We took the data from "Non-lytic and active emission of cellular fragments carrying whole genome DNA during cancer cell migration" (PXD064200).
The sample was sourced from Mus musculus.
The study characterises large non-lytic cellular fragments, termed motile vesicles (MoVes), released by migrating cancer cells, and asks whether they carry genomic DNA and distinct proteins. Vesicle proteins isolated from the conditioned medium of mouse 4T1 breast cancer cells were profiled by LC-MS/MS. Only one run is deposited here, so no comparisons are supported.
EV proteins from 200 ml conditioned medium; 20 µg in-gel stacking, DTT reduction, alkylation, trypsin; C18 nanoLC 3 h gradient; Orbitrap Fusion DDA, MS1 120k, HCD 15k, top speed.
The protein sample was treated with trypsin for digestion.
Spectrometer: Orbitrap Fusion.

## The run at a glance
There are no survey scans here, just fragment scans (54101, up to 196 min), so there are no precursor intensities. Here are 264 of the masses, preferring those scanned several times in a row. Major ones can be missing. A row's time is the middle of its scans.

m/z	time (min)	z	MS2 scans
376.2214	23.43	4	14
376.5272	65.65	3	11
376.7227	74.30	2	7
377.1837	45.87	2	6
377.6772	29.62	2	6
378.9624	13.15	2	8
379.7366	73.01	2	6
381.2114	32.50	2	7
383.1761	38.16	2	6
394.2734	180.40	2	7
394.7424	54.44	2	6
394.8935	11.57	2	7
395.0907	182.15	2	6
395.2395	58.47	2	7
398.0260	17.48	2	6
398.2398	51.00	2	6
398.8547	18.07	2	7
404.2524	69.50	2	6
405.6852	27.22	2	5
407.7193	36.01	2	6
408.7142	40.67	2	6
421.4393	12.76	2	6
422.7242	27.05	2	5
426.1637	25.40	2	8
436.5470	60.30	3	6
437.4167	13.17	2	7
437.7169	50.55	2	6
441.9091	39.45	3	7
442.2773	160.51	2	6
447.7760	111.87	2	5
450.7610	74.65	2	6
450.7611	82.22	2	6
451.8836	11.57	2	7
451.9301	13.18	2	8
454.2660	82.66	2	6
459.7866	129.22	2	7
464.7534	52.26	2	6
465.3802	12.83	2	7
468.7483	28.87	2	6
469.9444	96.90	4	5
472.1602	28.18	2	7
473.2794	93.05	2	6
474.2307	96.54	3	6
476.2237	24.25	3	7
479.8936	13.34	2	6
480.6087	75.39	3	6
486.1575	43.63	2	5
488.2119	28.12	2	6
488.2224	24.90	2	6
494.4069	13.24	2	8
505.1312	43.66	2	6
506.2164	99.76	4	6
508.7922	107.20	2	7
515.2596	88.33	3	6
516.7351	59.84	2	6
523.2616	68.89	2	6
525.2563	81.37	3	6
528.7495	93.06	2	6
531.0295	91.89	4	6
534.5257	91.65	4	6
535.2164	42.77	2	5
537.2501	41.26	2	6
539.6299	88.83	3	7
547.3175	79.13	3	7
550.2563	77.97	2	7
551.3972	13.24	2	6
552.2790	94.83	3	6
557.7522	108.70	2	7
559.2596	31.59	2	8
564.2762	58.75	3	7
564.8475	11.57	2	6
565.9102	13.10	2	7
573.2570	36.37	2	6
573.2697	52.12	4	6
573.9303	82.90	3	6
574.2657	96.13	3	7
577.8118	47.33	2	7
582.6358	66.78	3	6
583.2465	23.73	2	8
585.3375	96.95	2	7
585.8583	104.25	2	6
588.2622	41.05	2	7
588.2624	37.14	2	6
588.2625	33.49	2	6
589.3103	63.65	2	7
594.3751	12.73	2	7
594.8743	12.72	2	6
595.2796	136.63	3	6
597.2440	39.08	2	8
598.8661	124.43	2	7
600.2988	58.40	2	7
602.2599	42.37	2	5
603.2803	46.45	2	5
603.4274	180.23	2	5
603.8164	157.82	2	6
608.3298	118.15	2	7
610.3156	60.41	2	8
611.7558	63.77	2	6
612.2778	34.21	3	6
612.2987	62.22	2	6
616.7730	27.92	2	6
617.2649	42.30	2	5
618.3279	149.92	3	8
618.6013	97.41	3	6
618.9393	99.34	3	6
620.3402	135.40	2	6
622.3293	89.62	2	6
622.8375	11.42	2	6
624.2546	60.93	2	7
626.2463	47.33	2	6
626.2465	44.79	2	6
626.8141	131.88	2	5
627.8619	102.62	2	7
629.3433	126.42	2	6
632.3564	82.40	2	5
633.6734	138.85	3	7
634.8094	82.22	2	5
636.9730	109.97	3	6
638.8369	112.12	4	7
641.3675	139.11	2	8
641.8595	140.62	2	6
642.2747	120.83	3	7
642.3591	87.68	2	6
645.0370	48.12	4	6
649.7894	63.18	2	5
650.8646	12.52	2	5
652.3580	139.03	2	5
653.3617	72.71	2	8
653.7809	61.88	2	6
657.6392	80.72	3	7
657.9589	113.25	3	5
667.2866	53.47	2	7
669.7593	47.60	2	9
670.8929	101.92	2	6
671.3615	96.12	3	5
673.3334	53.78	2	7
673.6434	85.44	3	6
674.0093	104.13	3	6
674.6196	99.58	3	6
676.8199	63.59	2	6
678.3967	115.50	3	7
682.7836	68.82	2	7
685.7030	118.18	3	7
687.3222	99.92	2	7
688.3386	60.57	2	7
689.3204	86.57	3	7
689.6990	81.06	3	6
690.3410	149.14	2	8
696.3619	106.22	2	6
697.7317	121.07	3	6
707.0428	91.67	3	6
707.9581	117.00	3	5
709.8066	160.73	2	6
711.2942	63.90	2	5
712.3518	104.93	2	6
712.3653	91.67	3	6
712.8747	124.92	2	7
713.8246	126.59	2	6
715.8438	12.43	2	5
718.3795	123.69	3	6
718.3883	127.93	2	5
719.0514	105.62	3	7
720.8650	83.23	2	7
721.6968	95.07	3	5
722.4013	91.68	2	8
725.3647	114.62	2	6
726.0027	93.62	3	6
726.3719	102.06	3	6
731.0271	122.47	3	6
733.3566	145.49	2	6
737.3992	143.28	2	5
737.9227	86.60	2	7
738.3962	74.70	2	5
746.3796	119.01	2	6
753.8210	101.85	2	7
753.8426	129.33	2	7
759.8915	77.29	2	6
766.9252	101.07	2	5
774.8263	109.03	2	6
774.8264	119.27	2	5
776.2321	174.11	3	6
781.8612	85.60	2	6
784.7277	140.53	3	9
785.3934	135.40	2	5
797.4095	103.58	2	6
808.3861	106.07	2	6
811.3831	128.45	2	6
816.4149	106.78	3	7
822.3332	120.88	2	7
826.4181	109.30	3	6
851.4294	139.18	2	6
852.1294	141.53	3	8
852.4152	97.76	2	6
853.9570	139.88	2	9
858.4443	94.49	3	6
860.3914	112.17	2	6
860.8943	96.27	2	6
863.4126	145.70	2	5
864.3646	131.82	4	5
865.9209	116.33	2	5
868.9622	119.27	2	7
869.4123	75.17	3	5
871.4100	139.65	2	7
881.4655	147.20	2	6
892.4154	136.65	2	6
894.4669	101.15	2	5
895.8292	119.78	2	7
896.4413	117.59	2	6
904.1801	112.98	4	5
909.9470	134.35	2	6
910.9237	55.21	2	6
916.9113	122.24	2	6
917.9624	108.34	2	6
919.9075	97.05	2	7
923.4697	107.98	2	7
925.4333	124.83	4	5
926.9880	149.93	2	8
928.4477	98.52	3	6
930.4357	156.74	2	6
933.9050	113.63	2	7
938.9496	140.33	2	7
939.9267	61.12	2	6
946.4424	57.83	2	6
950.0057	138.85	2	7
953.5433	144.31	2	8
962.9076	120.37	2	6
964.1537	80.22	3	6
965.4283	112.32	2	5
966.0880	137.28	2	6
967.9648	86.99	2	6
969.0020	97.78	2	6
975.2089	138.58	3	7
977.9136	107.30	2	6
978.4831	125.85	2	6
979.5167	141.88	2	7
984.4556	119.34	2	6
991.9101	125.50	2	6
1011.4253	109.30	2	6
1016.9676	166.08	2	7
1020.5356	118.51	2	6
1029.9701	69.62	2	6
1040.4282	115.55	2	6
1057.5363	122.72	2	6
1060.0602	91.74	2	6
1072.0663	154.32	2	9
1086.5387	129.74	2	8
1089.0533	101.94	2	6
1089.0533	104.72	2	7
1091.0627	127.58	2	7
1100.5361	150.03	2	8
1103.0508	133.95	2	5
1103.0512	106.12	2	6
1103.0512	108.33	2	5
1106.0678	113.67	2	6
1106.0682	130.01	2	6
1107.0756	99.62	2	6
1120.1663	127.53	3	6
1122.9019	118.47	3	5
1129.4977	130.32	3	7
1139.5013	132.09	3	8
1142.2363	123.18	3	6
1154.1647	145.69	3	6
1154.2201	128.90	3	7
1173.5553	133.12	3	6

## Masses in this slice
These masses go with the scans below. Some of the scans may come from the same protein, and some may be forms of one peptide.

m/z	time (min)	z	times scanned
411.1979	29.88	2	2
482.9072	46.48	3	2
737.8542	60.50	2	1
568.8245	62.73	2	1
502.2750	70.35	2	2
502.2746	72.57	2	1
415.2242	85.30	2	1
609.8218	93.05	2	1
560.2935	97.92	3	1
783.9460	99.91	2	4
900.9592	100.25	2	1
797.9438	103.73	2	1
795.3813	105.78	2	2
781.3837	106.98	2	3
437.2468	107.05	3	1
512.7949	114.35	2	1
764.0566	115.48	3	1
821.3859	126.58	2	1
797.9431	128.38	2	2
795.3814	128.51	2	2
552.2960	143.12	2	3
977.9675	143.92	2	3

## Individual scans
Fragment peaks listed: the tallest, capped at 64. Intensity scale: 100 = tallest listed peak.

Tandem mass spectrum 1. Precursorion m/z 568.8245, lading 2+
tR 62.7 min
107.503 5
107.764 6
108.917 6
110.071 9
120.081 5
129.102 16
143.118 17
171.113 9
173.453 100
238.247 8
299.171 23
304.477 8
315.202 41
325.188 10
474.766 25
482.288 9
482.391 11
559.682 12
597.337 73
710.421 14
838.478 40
Leading candidate: GLQGALPGQPAK, 90%
From: Amino acid transporter heavy chain SLC3A2 (Slc3a2, P10852)
What each peak is: 315.20 (y(3)) | 597.34 (y(6)) | 710.42 (y(7)) | 838.48 (y(9)) | 171.11 (b(2)) | 299.17 (b(3)) | 129.10 (y(1)-H2O) | 143.12 (a(2))

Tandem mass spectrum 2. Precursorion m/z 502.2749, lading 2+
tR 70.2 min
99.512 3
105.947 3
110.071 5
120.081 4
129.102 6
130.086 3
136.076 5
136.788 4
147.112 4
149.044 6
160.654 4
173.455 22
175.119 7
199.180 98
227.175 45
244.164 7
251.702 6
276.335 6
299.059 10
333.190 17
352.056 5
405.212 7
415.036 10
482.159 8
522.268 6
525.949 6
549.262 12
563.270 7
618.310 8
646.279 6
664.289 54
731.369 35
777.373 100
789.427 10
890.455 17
Leading candidate: LLLS[Formyl]TDSAR, 90%
From: Amino acid transporter heavy chain SLC3A2 (Slc3a2, P10852)
What each peak is: 175.12 (y(1)) | 333.19 (y(3)) | 549.26 (y(5)) | 664.29 (y(6)) | 777.37 (y(7)) | 890.46 (y(8)) | 227.18 (b(2)) | 646.28 (y(6)-H2O) | 199.18 (a(2))

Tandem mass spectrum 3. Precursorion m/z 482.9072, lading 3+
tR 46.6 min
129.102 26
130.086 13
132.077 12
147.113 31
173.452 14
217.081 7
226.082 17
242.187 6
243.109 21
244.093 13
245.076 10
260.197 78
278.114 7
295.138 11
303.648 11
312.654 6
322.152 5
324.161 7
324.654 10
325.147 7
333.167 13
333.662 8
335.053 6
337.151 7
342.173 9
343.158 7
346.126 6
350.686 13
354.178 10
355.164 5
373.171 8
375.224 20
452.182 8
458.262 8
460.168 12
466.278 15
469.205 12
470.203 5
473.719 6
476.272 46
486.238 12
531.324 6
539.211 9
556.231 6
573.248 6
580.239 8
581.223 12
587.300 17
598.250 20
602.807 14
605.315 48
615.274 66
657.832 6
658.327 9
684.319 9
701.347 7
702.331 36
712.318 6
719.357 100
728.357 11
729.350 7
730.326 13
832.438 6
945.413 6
Leading candidate: NQKDEINETDLK, 99%
From: Amino acid transporter heavy chain SLC3A2 (Slc3a2, P10852)
What each peak is: 147.11 (y(1)) | 260.20 (y(2)) | 375.22 (y(3)) | 476.27 (y(4)) | 605.32 (y(5)) | 719.36 (y(6)) | 832.44 (y(7)) | 602.81 (y(10)++) | 243.11 (b(2)) | 615.27 (b(5)) | 728.36 (b(6)) | 129.10 (y(1)-H2O) | 130.09 (y(1)-NH3) | 242.19 (y(2)-H2O) | 458.26 (y(4)-H2O) | 587.30 (y(5)-H2O) | 701.35 (y(6)-H2O) | 702.33 (y(6)-NH3) | 657.83 (y(11)-H2O++) | 658.33 (y(11)-NH3++) | 226.08 (b(2)-NH3) | 354.18 (b(3)-NH3) | 469.21 (b(4)-NH3) | 598.25 (b(5)-NH3) | 217.08 (internal TD) | 244.09 (internal NE) | 245.08 (internal DE) | 346.13 (internal ETD) | 355.16 (internal KDE-H2O) | 373.17 (internal KDE) | 460.17 (internal NETD)

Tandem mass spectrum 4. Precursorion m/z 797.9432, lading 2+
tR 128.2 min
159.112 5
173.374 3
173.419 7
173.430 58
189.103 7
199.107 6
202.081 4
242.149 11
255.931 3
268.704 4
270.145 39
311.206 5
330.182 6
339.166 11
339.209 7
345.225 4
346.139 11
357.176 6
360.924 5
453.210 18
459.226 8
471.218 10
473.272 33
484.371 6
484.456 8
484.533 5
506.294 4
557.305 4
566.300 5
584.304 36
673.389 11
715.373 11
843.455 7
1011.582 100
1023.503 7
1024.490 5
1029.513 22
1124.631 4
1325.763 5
Leading candidate: [Formyl]-LGASNLPAGISLPASAK, 40% or other, 60%
From: Amino acid transporter heavy chain SLC3A2 (Slc3a2, P10852), if the peptide is right
What each peak is: 473.27 (y(5)) | 673.39 (y(7)) | 1011.58 (y(11)) | 506.29 (y(11)++) | 199.11 (b(2)) | 270.15 (b(3)) | 357.18 (b(4)) | 471.22 (b(5)) | 584.30 (b(6)) | 339.17 (b(4)-H2O) | 453.21 (b(5)-H2O) | 566.30 (b(6)-H2O) | 242.15 (a(3)) | 202.08 (internal SN)

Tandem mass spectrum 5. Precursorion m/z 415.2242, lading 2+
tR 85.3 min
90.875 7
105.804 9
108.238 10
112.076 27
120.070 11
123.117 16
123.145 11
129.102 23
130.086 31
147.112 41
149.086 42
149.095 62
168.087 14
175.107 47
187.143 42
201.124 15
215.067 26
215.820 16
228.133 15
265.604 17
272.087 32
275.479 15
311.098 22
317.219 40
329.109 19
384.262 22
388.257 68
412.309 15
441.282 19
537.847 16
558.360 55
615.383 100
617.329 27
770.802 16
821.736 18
Leading candidate: [Formyl]-DAGGIAGLK, 90%
From: Amino acid transporter heavy chain SLC3A2 (Slc3a2, P10852)
What each peak is: 147.11 (y(1)) | 317.22 (y(3)) | 388.26 (y(4)) | 558.36 (y(6)) | 615.38 (y(7)) | 215.07 (b(2)) | 272.09 (b(3)) | 329.11 (b(4)) | 129.10 (y(1)-H2O) | 130.09 (y(1)-NH3) | 311.10 (b(4)-H2O) | 228.13 (internal GGI)

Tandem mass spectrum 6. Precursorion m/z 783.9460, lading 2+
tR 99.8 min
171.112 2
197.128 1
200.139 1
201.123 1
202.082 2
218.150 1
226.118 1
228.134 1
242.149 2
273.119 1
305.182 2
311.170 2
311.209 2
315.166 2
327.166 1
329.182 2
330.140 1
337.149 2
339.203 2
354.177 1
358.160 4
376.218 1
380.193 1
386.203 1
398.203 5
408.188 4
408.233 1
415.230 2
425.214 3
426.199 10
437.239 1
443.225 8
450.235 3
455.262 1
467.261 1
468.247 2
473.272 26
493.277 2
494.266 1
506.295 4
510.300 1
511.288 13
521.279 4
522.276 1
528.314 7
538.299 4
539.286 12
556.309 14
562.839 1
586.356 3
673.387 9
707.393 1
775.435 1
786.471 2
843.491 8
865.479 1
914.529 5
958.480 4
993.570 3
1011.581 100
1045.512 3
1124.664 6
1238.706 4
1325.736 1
Leading candidate: LGASNLPAGISLPASAK, 99%
From: Amino acid transporter heavy chain SLC3A2 (Slc3a2, P10852)
What each peak is: 218.15 (y(2)) | 305.18 (y(3)) | 376.22 (y(4)) | 473.27 (y(5)) | 586.36 (y(6)) | 673.39 (y(7)) | 786.47 (y(8)) | 843.49 (y(9)) | 914.53 (y(10)) | 1011.58 (y(11)) | 506.30 (y(11)++) | 1124.66 (y(12)) | 562.84 (y(12)++) | 1238.71 (y(13)) | 1325.74 (y(14)) | 171.11 (b(2)) | 242.15 (b(3)) | 329.18 (b(4)) | 443.23 (b(5)) | 556.31 (b(6)) | 200.14 (y(2)-H2O) | 201.12 (y(2)-NH3) | 455.26 (y(5)-H2O) | 993.57 (y(11)-H2O) | 311.17 (b(4)-H2O) | 425.21 (b(5)-H2O) | 426.20 (b(5)-NH3) | 538.30 (b(6)-H2O) | 539.29 (b(6)-NH3) | 415.23 (a(5)) | 528.31 (a(6)) | 775.44 (precursor-NH3++) | 202.08 (internal SN) | 226.12 (internal PAG) | 228.13 (internal NL) | 273.12 (internal ASN) | 315.17 (internal SNL) | 327.17 (internal PASA) | 330.14 (internal GASN) | 339.20 (internal LPAG) | 386.20 (internal ASNL)

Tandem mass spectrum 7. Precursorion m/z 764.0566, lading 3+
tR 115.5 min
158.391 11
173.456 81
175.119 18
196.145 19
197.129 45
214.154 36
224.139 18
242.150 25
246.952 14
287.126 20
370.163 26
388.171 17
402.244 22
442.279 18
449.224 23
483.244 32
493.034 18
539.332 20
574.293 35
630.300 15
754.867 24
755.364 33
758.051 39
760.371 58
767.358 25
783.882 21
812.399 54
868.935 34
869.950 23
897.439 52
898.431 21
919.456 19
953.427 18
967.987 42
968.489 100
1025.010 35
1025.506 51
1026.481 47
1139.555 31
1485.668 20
Leading candidate: QINPTLGSQEDFK[Carboxymethyl]DLLQSAK, 30% or other, 70%
From: Amino acid transporter heavy chain SLC3A2 (Slc3a2, P10852), if the peptide is right
What each peak is: 783.88 (y(13)++) | 812.40 (y(14)++) | 868.94 (y(15)++) | 919.46 (y(16)++) | 967.99 (y(17)++) | 1025.01 (y(18)++) | 242.15 (b(2)) | 224.14 (b(2)-H2O) | 214.15 (a(2)) | 758.05 (precursor-H2O+++) | 1025.51 (y(18)++ isotope)

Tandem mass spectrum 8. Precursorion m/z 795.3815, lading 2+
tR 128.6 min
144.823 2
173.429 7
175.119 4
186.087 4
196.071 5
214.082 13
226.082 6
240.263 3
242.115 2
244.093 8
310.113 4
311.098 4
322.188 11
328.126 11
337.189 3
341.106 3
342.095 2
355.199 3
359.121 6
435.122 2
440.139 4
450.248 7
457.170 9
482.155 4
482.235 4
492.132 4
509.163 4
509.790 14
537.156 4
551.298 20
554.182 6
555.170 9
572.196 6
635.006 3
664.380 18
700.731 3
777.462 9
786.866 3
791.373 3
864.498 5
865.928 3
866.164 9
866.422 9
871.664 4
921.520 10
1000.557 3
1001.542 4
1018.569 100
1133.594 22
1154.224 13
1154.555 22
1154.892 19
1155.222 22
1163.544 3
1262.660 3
Leading candidate: [Formyl]-GQNEDPGSLLTQFR, 50% or other, 50%
From: Amino acid transporter heavy chain SLC3A2 (Slc3a2, P10852), if the peptide is right
What each peak is: 175.12 (y(1)) | 322.19 (y(2)) | 450.25 (y(3)) | 551.30 (y(4)) | 664.38 (y(5)) | 777.46 (y(6)) | 864.50 (y(7)) | 921.52 (y(8)) | 1018.57 (y(9)) | 509.79 (y(9)++) | 1133.59 (y(10)) | 1262.66 (y(11)) | 214.08 (b(2)) | 328.13 (b(3)) | 457.17 (b(4)) | 572.20 (b(5)) | 1000.56 (y(9)-H2O) | 1001.54 (y(9)-NH3) | 196.07 (b(2)-H2O) | 310.11 (b(3)-H2O) | 311.10 (b(3)-NH3) | 440.14 (b(4)-NH3) | 554.18 (b(5)-H2O) | 555.17 (b(5)-NH3) | 186.09 (a(2)) | 786.87 (precursor-NH3++) | 226.08 (internal NE-H2O) | 242.12 (internal PGS) | 244.09 (internal NE) | 355.20 (internal PGSL) | 359.12 (internal NED)

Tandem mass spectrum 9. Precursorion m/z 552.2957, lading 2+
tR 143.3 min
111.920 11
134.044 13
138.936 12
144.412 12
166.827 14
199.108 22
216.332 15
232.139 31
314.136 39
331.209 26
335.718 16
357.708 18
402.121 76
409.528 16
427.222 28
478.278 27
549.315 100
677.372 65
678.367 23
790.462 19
Leading candidate: [Formyl]-IGDLQAFVGR, 90%
From: Amino acid transporter heavy chain SLC3A2 (Slc3a2, P10852)
What each peak is: 232.14 (y(2)) | 331.21 (y(3)) | 478.28 (y(4)) | 549.32 (y(5)) | 677.37 (y(6)) | 790.46 (y(7)) | 199.11 (b(2)) | 314.14 (b(3)) | 427.22 (b(4))

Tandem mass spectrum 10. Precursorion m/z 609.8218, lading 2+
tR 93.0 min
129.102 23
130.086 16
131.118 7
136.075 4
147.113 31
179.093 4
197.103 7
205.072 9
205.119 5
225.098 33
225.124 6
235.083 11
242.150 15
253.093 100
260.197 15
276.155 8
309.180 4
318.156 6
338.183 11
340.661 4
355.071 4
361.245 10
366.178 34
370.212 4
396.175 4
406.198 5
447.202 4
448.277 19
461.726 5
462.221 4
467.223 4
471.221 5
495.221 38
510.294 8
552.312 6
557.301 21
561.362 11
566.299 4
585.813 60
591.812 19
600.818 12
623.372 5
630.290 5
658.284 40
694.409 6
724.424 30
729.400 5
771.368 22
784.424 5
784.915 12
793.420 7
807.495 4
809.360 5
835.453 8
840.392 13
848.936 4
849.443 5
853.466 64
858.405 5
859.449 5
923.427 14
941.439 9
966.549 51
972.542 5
Leading candidate: [Formyl]-SHLEYLSTLK, 80% or S[Formyl]HLEYLSTLK, 5%
From: Amino acid transporter heavy chain SLC3A2 (Slc3a2, P10852)
What each peak is (top candidate): 147.11 (y(1)) | 260.20 (y(2)) | 361.25 (y(3)) | 448.28 (y(4)) | 561.36 (y(5)) | 724.42 (y(6)) | 853.47 (y(7)) | 966.55 (y(8)) | 552.31 (y(9)++) | 253.09 (b(2)) | 366.18 (b(3)) | 495.22 (b(4)) | 658.28 (b(5)) | 771.37 (b(6)) | 858.41 (b(7)) | 129.10 (y(1)-H2O) | 130.09 (y(1)-NH3) | 835.45 (y(7)-H2O) | 235.08 (b(2)-H2O) | 840.39 (b(7)-H2O) | 941.44 (b(8)-H2O) | 471.22 (b(8)-H2O++) | 225.10 (a(2)) | 338.18 (a(3)) | 467.22 (a(4)) | 630.29 (a(5)) | 600.82 (precursor-H2O++) | 406.20 (internal LEY) | 136.08 (immonium Y)

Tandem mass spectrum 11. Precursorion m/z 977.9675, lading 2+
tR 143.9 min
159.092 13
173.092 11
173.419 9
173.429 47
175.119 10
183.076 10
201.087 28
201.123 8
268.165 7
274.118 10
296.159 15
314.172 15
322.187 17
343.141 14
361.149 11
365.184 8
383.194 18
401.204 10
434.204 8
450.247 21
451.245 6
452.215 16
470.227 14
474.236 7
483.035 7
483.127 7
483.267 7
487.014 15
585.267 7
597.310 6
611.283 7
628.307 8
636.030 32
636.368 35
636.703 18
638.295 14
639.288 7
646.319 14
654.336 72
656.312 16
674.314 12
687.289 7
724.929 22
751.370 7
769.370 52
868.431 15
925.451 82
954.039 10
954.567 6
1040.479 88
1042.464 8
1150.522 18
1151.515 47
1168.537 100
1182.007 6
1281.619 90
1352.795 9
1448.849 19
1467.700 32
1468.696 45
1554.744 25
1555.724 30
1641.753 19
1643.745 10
Leading candidate: EALSSWLQDGVDGFQFR, 99%
From: Amino acid transporter heavy chain SLC3A2 (Slc3a2, P10852)
What each peak is: 175.12 (y(1)) | 322.19 (y(2)) | 450.25 (y(3)) | 597.31 (y(4)) | 654.34 (y(5)) | 769.37 (y(6)) | 868.43 (y(7)) | 925.45 (y(8)) | 1040.48 (y(9)) | 1168.54 (y(10)) | 1281.62 (y(11)) | 1467.70 (y(12)) | 1554.74 (y(13)) | 1641.75 (y(14)) | 201.09 (b(2)) | 314.17 (b(3)) | 401.20 (b(4)) | 674.31 (b(6)) | 1150.52 (y(10)-H2O) | 1151.52 (y(10)-NH3) | 183.08 (b(2)-H2O) | 296.16 (b(3)-H2O) | 383.19 (b(4)-H2O) | 470.23 (b(5)-H2O) | 173.09 (a(2)) | 646.32 (a(6)) | 201.12 (internal LS) | 274.12 (internal SW) | 343.14 (internal SSW-H2O) | 361.15 (internal SSW) | 474.24 (internal LSSW) | 159.09 (immonium W) | 1468.70 (y(12) isotope)

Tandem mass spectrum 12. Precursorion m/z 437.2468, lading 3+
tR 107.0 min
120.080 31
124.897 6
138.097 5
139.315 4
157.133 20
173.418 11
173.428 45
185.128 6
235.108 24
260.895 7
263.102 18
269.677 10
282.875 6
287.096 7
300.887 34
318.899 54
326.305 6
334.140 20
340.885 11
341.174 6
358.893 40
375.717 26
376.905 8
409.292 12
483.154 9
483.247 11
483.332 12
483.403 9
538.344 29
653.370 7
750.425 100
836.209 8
Leading candidate: LADFIPDHLLR, 85% or other, 15%
From: Amino acid transporter heavy chain SLC3A2 (Slc3a2, P10852)
What each peak is: 538.34 (y(4)) | 269.68 (y(4)++) | 653.37 (y(5)) | 750.43 (y(6)) | 375.72 (y(6)++) | 185.13 (b(2)) | 157.13 (a(2)) | 334.14 (internal ADF) | 120.08 (immonium F)

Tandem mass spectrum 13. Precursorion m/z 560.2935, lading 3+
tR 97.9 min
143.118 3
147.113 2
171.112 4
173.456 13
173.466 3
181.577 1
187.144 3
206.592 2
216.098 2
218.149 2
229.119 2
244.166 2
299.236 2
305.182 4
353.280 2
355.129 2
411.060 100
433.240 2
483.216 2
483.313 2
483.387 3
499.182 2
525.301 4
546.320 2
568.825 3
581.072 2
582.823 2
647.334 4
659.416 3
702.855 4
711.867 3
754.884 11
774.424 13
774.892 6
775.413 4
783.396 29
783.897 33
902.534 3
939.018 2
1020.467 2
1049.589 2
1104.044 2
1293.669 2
Leading candidate: LGSQEDFKDLLQSAK, 99%
From: Amino acid transporter heavy chain SLC3A2 (Slc3a2, P10852)
What each peak is: 147.11 (y(1)) | 218.15 (y(2)) | 305.18 (y(3)) | 433.24 (y(4)) | 546.32 (y(5)) | 659.42 (y(6)) | 774.42 (y(7)) | 902.53 (y(8)) | 1049.59 (y(9)) | 525.30 (y(9)++) | 582.82 (y(10)++) | 1293.67 (y(11)) | 647.33 (y(11)++) | 754.88 (y(13)++) | 783.40 (y(14)++) | 171.11 (b(2)) | 1020.47 (b(9)) | 702.86 (y(12)-NH3++) | 774.89 (y(14)-NH3++) | 143.12 (a(2)) | 783.90 (y(14)++ isotope)

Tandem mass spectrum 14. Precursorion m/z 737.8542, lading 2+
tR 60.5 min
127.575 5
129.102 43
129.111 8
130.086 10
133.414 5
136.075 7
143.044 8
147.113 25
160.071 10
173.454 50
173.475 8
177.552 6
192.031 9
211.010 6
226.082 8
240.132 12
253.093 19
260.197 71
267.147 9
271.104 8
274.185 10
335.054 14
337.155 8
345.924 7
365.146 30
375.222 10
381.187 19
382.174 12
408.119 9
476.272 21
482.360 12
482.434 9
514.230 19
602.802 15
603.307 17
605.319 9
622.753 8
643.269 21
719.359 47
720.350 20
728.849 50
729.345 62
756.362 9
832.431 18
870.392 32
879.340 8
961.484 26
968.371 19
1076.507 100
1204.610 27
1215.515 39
Compared with scan 3, this peptide measures about 27.99 Da heavier. Shared peaks include that scan's y(1), y(2), y(3), y(4), y(5), y(6), y(7) and y(10)++. Moved by the same mass: that scan's b(2) to 271.10, b(5) to 643.27, b(6) to 756.36.
Leading candidate: [Formyl]-NQKDEINETDLK, 90%
From: Amino acid transporter heavy chain SLC3A2 (Slc3a2, P10852)
What each peak is: 147.11 (y(1)) | 260.20 (y(2)) | 375.22 (y(3)) | 476.27 (y(4)) | 605.32 (y(5)) | 719.36 (y(6)) | 832.43 (y(7)) | 961.48 (y(8)) | 1076.51 (y(9)) | 1204.61 (y(10)) | 602.80 (y(10)++) | 143.04 (b(1)) | 271.10 (b(2)) | 514.23 (b(4)) | 643.27 (b(5)) | 756.36 (b(6)) | 870.39 (b(7)) | 1215.52 (b(10)) | 129.10 (y(1)-H2O) | 130.09 (y(1)-NH3) | 253.09 (b(2)-H2O) | 381.19 (b(3)-H2O) | 382.17 (b(3)-NH3) | 728.85 (precursor-H2O++) | 729.35 (precursor-NH3++) | 603.31 (y(10)++ isotope)

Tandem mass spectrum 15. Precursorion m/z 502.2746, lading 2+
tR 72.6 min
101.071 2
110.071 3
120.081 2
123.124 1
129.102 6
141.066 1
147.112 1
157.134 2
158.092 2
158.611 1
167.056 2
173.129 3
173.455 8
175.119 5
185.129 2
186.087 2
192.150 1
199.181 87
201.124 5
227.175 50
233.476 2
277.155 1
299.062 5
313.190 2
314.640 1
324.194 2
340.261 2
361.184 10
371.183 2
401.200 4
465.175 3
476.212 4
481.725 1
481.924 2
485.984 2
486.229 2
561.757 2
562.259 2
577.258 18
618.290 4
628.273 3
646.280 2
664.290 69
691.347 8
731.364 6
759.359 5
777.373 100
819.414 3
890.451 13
Same precursor as scan 2, but 2 min later. A modification may sit on another residue here, which would move the fragments between the two sites. The peaks in common include that scan's b(2), y(1), y(6), y(7) and y(8).
Leading candidate: LLLSTDS[Formyl]AR, 90%
From: Amino acid transporter heavy chain SLC3A2 (Slc3a2, P10852)
What each peak is: 175.12 (y(1)) | 361.18 (y(3)) | 476.21 (y(4)) | 577.26 (y(5)) | 664.29 (y(6)) | 777.37 (y(7)) | 890.45 (y(8)) | 227.18 (b(2)) | 340.26 (b(3)) | 158.09 (y(1)-NH3) | 646.28 (y(6)-H2O) | 759.36 (y(7)-H2O) | 199.18 (a(2)) | 173.13 (internal LS-CO) | 201.12 (internal LS)

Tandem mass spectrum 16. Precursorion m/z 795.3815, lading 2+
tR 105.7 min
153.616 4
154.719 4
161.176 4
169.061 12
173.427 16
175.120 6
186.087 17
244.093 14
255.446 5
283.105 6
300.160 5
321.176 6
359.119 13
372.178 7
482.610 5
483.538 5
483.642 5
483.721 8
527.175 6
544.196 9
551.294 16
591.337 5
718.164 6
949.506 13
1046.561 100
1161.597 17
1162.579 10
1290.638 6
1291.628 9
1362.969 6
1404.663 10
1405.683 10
Leading candidate: GQNEDPGS[Formyl]LLTQFR, 85% or other, 15%
From: Amino acid transporter heavy chain SLC3A2 (Slc3a2, P10852)
What each peak is: 175.12 (y(1)) | 551.29 (y(4)) | 949.51 (y(8)) | 1046.56 (y(9)) | 1161.60 (y(10)) | 1290.64 (y(11)) | 1404.66 (y(12)) | 186.09 (b(2)) | 544.20 (b(5)) | 169.06 (b(2)-NH3) | 283.11 (b(3)-NH3) | 527.18 (b(5)-NH3) | 244.09 (internal NE) | 359.12 (internal NED)

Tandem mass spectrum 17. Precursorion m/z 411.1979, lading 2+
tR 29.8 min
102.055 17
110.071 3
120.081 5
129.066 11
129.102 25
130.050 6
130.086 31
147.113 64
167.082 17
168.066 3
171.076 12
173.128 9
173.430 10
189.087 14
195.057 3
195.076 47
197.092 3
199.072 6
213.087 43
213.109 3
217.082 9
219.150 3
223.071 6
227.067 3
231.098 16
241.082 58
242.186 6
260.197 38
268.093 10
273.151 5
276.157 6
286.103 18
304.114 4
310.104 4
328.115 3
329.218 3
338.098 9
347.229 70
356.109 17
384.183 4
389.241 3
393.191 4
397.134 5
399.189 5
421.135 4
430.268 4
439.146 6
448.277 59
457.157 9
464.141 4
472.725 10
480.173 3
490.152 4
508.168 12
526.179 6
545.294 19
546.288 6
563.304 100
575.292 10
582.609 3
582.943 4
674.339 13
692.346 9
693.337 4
Leading candidate: EEDTSLK, 99%
From: Amino acid transporter heavy chain SLC3A2 (Slc3a2, P10852)
What each peak is: 147.11 (y(1)) | 260.20 (y(2)) | 347.23 (y(3)) | 448.28 (y(4)) | 563.30 (y(5)) | 692.35 (y(6)) | 129.10 (y(1)-H2O) | 130.09 (y(1)-NH3) | 242.19 (y(2)-H2O) | 329.22 (y(3)-H2O) | 430.27 (y(4)-H2O) | 545.29 (y(5)-H2O) | 273.15 (y(5)-H2O++) | 674.34 (y(6)-H2O) | 241.08 (b(2)-H2O) | 356.11 (b(3)-H2O) | 457.16 (b(4)-H2O) | 102.06 (a(1)) | 231.10 (a(2)) | 171.08 (internal TS-H2O) | 189.09 (internal TS) | 199.07 (internal DT-H2O) | 217.08 (internal DT) | 286.10 (internal DTS-H2O) | 304.11 (internal DTS)

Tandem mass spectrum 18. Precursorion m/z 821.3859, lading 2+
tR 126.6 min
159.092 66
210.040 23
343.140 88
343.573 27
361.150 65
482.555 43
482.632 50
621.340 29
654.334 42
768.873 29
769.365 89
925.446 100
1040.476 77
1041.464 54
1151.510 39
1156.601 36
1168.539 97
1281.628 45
Against scan 11, this peptide measures about 313.16 Da lighter. Recurring here: scan 11's y(5), y(6), y(8), y(9), y(10) and y(11). Shifted by that mass: scan 11's b(6) to 361.15 (b(3) here).
Leading candidate: SSWLQDGVDGFQFR, 90%
From: Amino acid transporter heavy chain SLC3A2 (Slc3a2, P10852)
What each peak is: 654.33 (y(5)) | 769.37 (y(6)) | 925.45 (y(8)) | 1040.48 (y(9)) | 1168.54 (y(10)) | 1281.63 (y(11)) | 361.15 (b(3)) | 1151.51 (y(10)-NH3) | 768.87 (y(13)-H2O++) | 343.14 (b(3)-H2O) | 159.09 (immonium W)

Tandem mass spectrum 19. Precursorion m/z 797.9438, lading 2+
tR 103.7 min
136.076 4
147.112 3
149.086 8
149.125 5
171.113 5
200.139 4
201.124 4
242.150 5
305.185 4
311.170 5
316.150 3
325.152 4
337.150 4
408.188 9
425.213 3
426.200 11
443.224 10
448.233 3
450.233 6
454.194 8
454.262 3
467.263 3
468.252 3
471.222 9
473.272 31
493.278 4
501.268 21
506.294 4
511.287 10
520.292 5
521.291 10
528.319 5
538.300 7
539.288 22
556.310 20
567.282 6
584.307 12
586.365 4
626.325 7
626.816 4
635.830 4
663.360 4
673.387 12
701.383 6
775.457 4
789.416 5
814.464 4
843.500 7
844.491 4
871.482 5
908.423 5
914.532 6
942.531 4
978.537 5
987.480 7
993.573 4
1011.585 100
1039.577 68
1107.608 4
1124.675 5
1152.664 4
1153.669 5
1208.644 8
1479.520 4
Relative to scan 6, this peptide measures about 28.00 Da heavier. Shared peaks include that scan's b(2), b(3), b(5), b(6), y(3) and y(5). Shifted by that mass: scan 6's y(7) to 701.38, y(8) to 814.46, y(9) to 871.48, y(10) to 942.53, y(11) to 1039.58.
Leading candidate: LGASNLPAGIS[Formyl]LPASAK, 80% or other, 20%
From: Amino acid transporter heavy chain SLC3A2 (Slc3a2, P10852), if the peptide is right
What each peak is: 147.11 (y(1)) | 305.19 (y(3)) | 473.27 (y(5)) | 701.38 (y(7)) | 814.46 (y(8)) | 871.48 (y(9)) | 942.53 (y(10)) | 1039.58 (y(11)) | 520.29 (y(11)++) | 1152.66 (y(12)) | 171.11 (b(2)) | 242.15 (b(3)) | 443.22 (b(5)) | 556.31 (b(6)) | 200.14 (y(2)-H2O) | 201.12 (y(2)-NH3) | 511.29 (y(11)-H2O++) | 311.17 (b(4)-H2O) | 425.21 (b(5)-H2O) | 426.20 (b(5)-NH3) | 538.30 (b(6)-H2O) | 539.29 (b(6)-NH3) | 1153.67 (y(12) isotope)

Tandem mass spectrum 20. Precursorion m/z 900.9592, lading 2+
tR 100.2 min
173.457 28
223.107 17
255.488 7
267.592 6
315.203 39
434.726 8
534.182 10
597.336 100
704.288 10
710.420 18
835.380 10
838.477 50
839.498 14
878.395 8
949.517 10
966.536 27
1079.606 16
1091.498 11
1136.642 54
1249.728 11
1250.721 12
Against scan 1, the neutral mass is about 664.27 Da heavier. Recurring here: that scan's y(3), y(6), y(7) and y(9). Moved by the same mass: scan 1's b(2) to 835.38 (b(8) here).
Leading candidate: SYGDELGLQGALPGQPAK, 90%
From: Amino acid transporter heavy chain SLC3A2 (Slc3a2, P10852)
What each peak is: 315.20 (y(3)) | 597.34 (y(6)) | 710.42 (y(7)) | 838.48 (y(9)) | 966.54 (y(10)) | 1136.64 (y(12)) | 1249.73 (y(13)) | 835.38 (b(8)) | 1091.50 (b(11)) | 949.52 (y(10)-NH3) | 534.18 (b(5)-H2O) | 704.29 (b(7)-H2O) | 223.11 (a(2))

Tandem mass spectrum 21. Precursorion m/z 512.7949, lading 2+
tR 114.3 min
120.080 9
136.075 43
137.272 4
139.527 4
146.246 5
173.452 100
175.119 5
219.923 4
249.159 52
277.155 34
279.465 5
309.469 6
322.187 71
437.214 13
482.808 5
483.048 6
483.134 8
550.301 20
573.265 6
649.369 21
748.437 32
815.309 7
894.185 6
Leading candidate: YLVVLN[Deamidated]FR, 99%
From: Amino acid transporter heavy chain SLC3A2 (Slc3a2, P10852)
What each peak is: 175.12 (y(1)) | 322.19 (y(2)) | 437.21 (y(3)) | 550.30 (y(4)) | 649.37 (y(5)) | 748.44 (y(6)) | 277.16 (b(2)) | 249.16 (a(2)) | 120.08 (immonium F) | 136.08 (immonium Y)

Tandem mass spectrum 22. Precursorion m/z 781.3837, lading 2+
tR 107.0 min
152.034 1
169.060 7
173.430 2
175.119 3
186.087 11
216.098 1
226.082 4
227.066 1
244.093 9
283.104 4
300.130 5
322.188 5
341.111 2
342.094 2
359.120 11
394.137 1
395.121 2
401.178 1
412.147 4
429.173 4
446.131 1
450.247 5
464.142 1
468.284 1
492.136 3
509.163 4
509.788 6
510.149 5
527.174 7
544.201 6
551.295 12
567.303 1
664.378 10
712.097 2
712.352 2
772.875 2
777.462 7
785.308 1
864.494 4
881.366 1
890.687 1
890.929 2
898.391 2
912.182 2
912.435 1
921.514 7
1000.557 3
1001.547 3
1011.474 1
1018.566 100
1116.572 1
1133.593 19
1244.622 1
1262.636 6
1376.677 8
Relative to scan 16, the neutral mass is about 28.00 Da lighter. The peaks in common include that scan's b(2), b(5), y(1) and y(4). Shifted by that mass: that scan's y(8) to 921.51, y(9) to 1018.57, y(10) to 1133.59, y(11) to 1262.64, y(12) to 1376.68.
Leading candidate: GQNEDPGSLLTQFR, 99%
From: Amino acid transporter heavy chain SLC3A2 (Slc3a2, P10852)
What each peak is: 175.12 (y(1)) | 322.19 (y(2)) | 450.25 (y(3)) | 551.30 (y(4)) | 664.38 (y(5)) | 777.46 (y(6)) | 864.49 (y(7)) | 921.51 (y(8)) | 1018.57 (y(9)) | 509.79 (y(9)++) | 1133.59 (y(10)) | 567.30 (y(10)++) | 1262.64 (y(11)) | 1376.68 (y(12)) | 186.09 (b(2)) | 300.13 (b(3)) | 429.17 (b(4)) | 544.20 (b(5)) | 785.31 (b(8)) | 898.39 (b(9)) | 1011.47 (b(10)) | 1000.56 (y(9)-H2O) | 1001.55 (y(9)-NH3) | 1116.57 (y(10)-NH3) | 1244.62 (y(11)-H2O) | 169.06 (b(2)-NH3) | 283.10 (b(3)-NH3) | 412.15 (b(4)-NH3) | 527.17 (b(5)-NH3) | 881.37 (b(9)-NH3) | 401.18 (a(4)) | 772.88 (precursor-NH3++) | 216.10 (internal NE-CO) | 226.08 (internal NE-H2O) | 244.09 (internal NE) | 341.11 (internal NED-H2O) | 359.12 (internal NED) | 468.28 (internal PGSLL)

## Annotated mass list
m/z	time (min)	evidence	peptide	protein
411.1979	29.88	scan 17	EEDTSLK	Slc3a2
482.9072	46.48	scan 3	NQKDEINETDLK	Slc3a2
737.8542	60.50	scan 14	[Formyl]-NQKDEINETDLK	Slc3a2
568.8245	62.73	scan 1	GLQGALPGQPAK	Slc3a2
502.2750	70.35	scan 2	LLLS[Formyl]TDSAR	Slc3a2
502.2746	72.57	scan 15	LLLSTDS[Formyl]AR	Slc3a2
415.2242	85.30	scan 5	[Formyl]-DAGGIAGLK	Slc3a2
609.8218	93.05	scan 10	[Formyl]-SHLEYLSTLK (site uncertain)	Slc3a2
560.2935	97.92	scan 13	LGSQEDFKDLLQSAK	Slc3a2
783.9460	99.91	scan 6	LGASNLPAGISLPASAK	Slc3a2
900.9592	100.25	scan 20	SYGDELGLQGALPGQPAK	Slc3a2
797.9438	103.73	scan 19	LGASNLPAGIS[Formyl]LPASAK (uncertain)	Slc3a2, if the peptide is right
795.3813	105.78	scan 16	GQNEDPGS[Formyl]LLTQFR	Slc3a2
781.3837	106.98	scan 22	GQNEDPGSLLTQFR	Slc3a2
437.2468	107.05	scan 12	LADFIPDHLLR	Slc3a2
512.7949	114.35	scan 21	YLVVLN[Deamidated]FR	Slc3a2
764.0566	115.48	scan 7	QINPTLGSQEDFK[Carboxymethyl]DLLQSAK (only a guess)	Slc3a2, if the peptide is right
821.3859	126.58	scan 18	SSWLQDGVDGFQFR	Slc3a2
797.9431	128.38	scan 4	[Formyl]-LGASNLPAGISLPASAK (only a guess)	Slc3a2, if the peptide is right
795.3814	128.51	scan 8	[Formyl]-GQNEDPGSLLTQFR (uncertain)	Slc3a2, if the peptide is right
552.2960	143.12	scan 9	[Formyl]-IGDLQAFVGR	Slc3a2
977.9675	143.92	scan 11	EALSSWLQDGVDGFQFR	Slc3a2

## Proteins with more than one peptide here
- Scans 1, 2, 3, 5, 6, 9, 10, 11, 12, 13, 14, 15, 16, 17, 18, 20, 21 and 22: 15 peptides of Amino acid transporter heavy chain SLC3A2 (Slc3a2, P10852). These scans cover residues 120-148, 160-171, 177-191, 226-242, 335-345, 361-378, 404-417, 456-463, 471-496 and 500-506 of its 526 residues. Scans 4, 7, 8 and 19 may belong here too.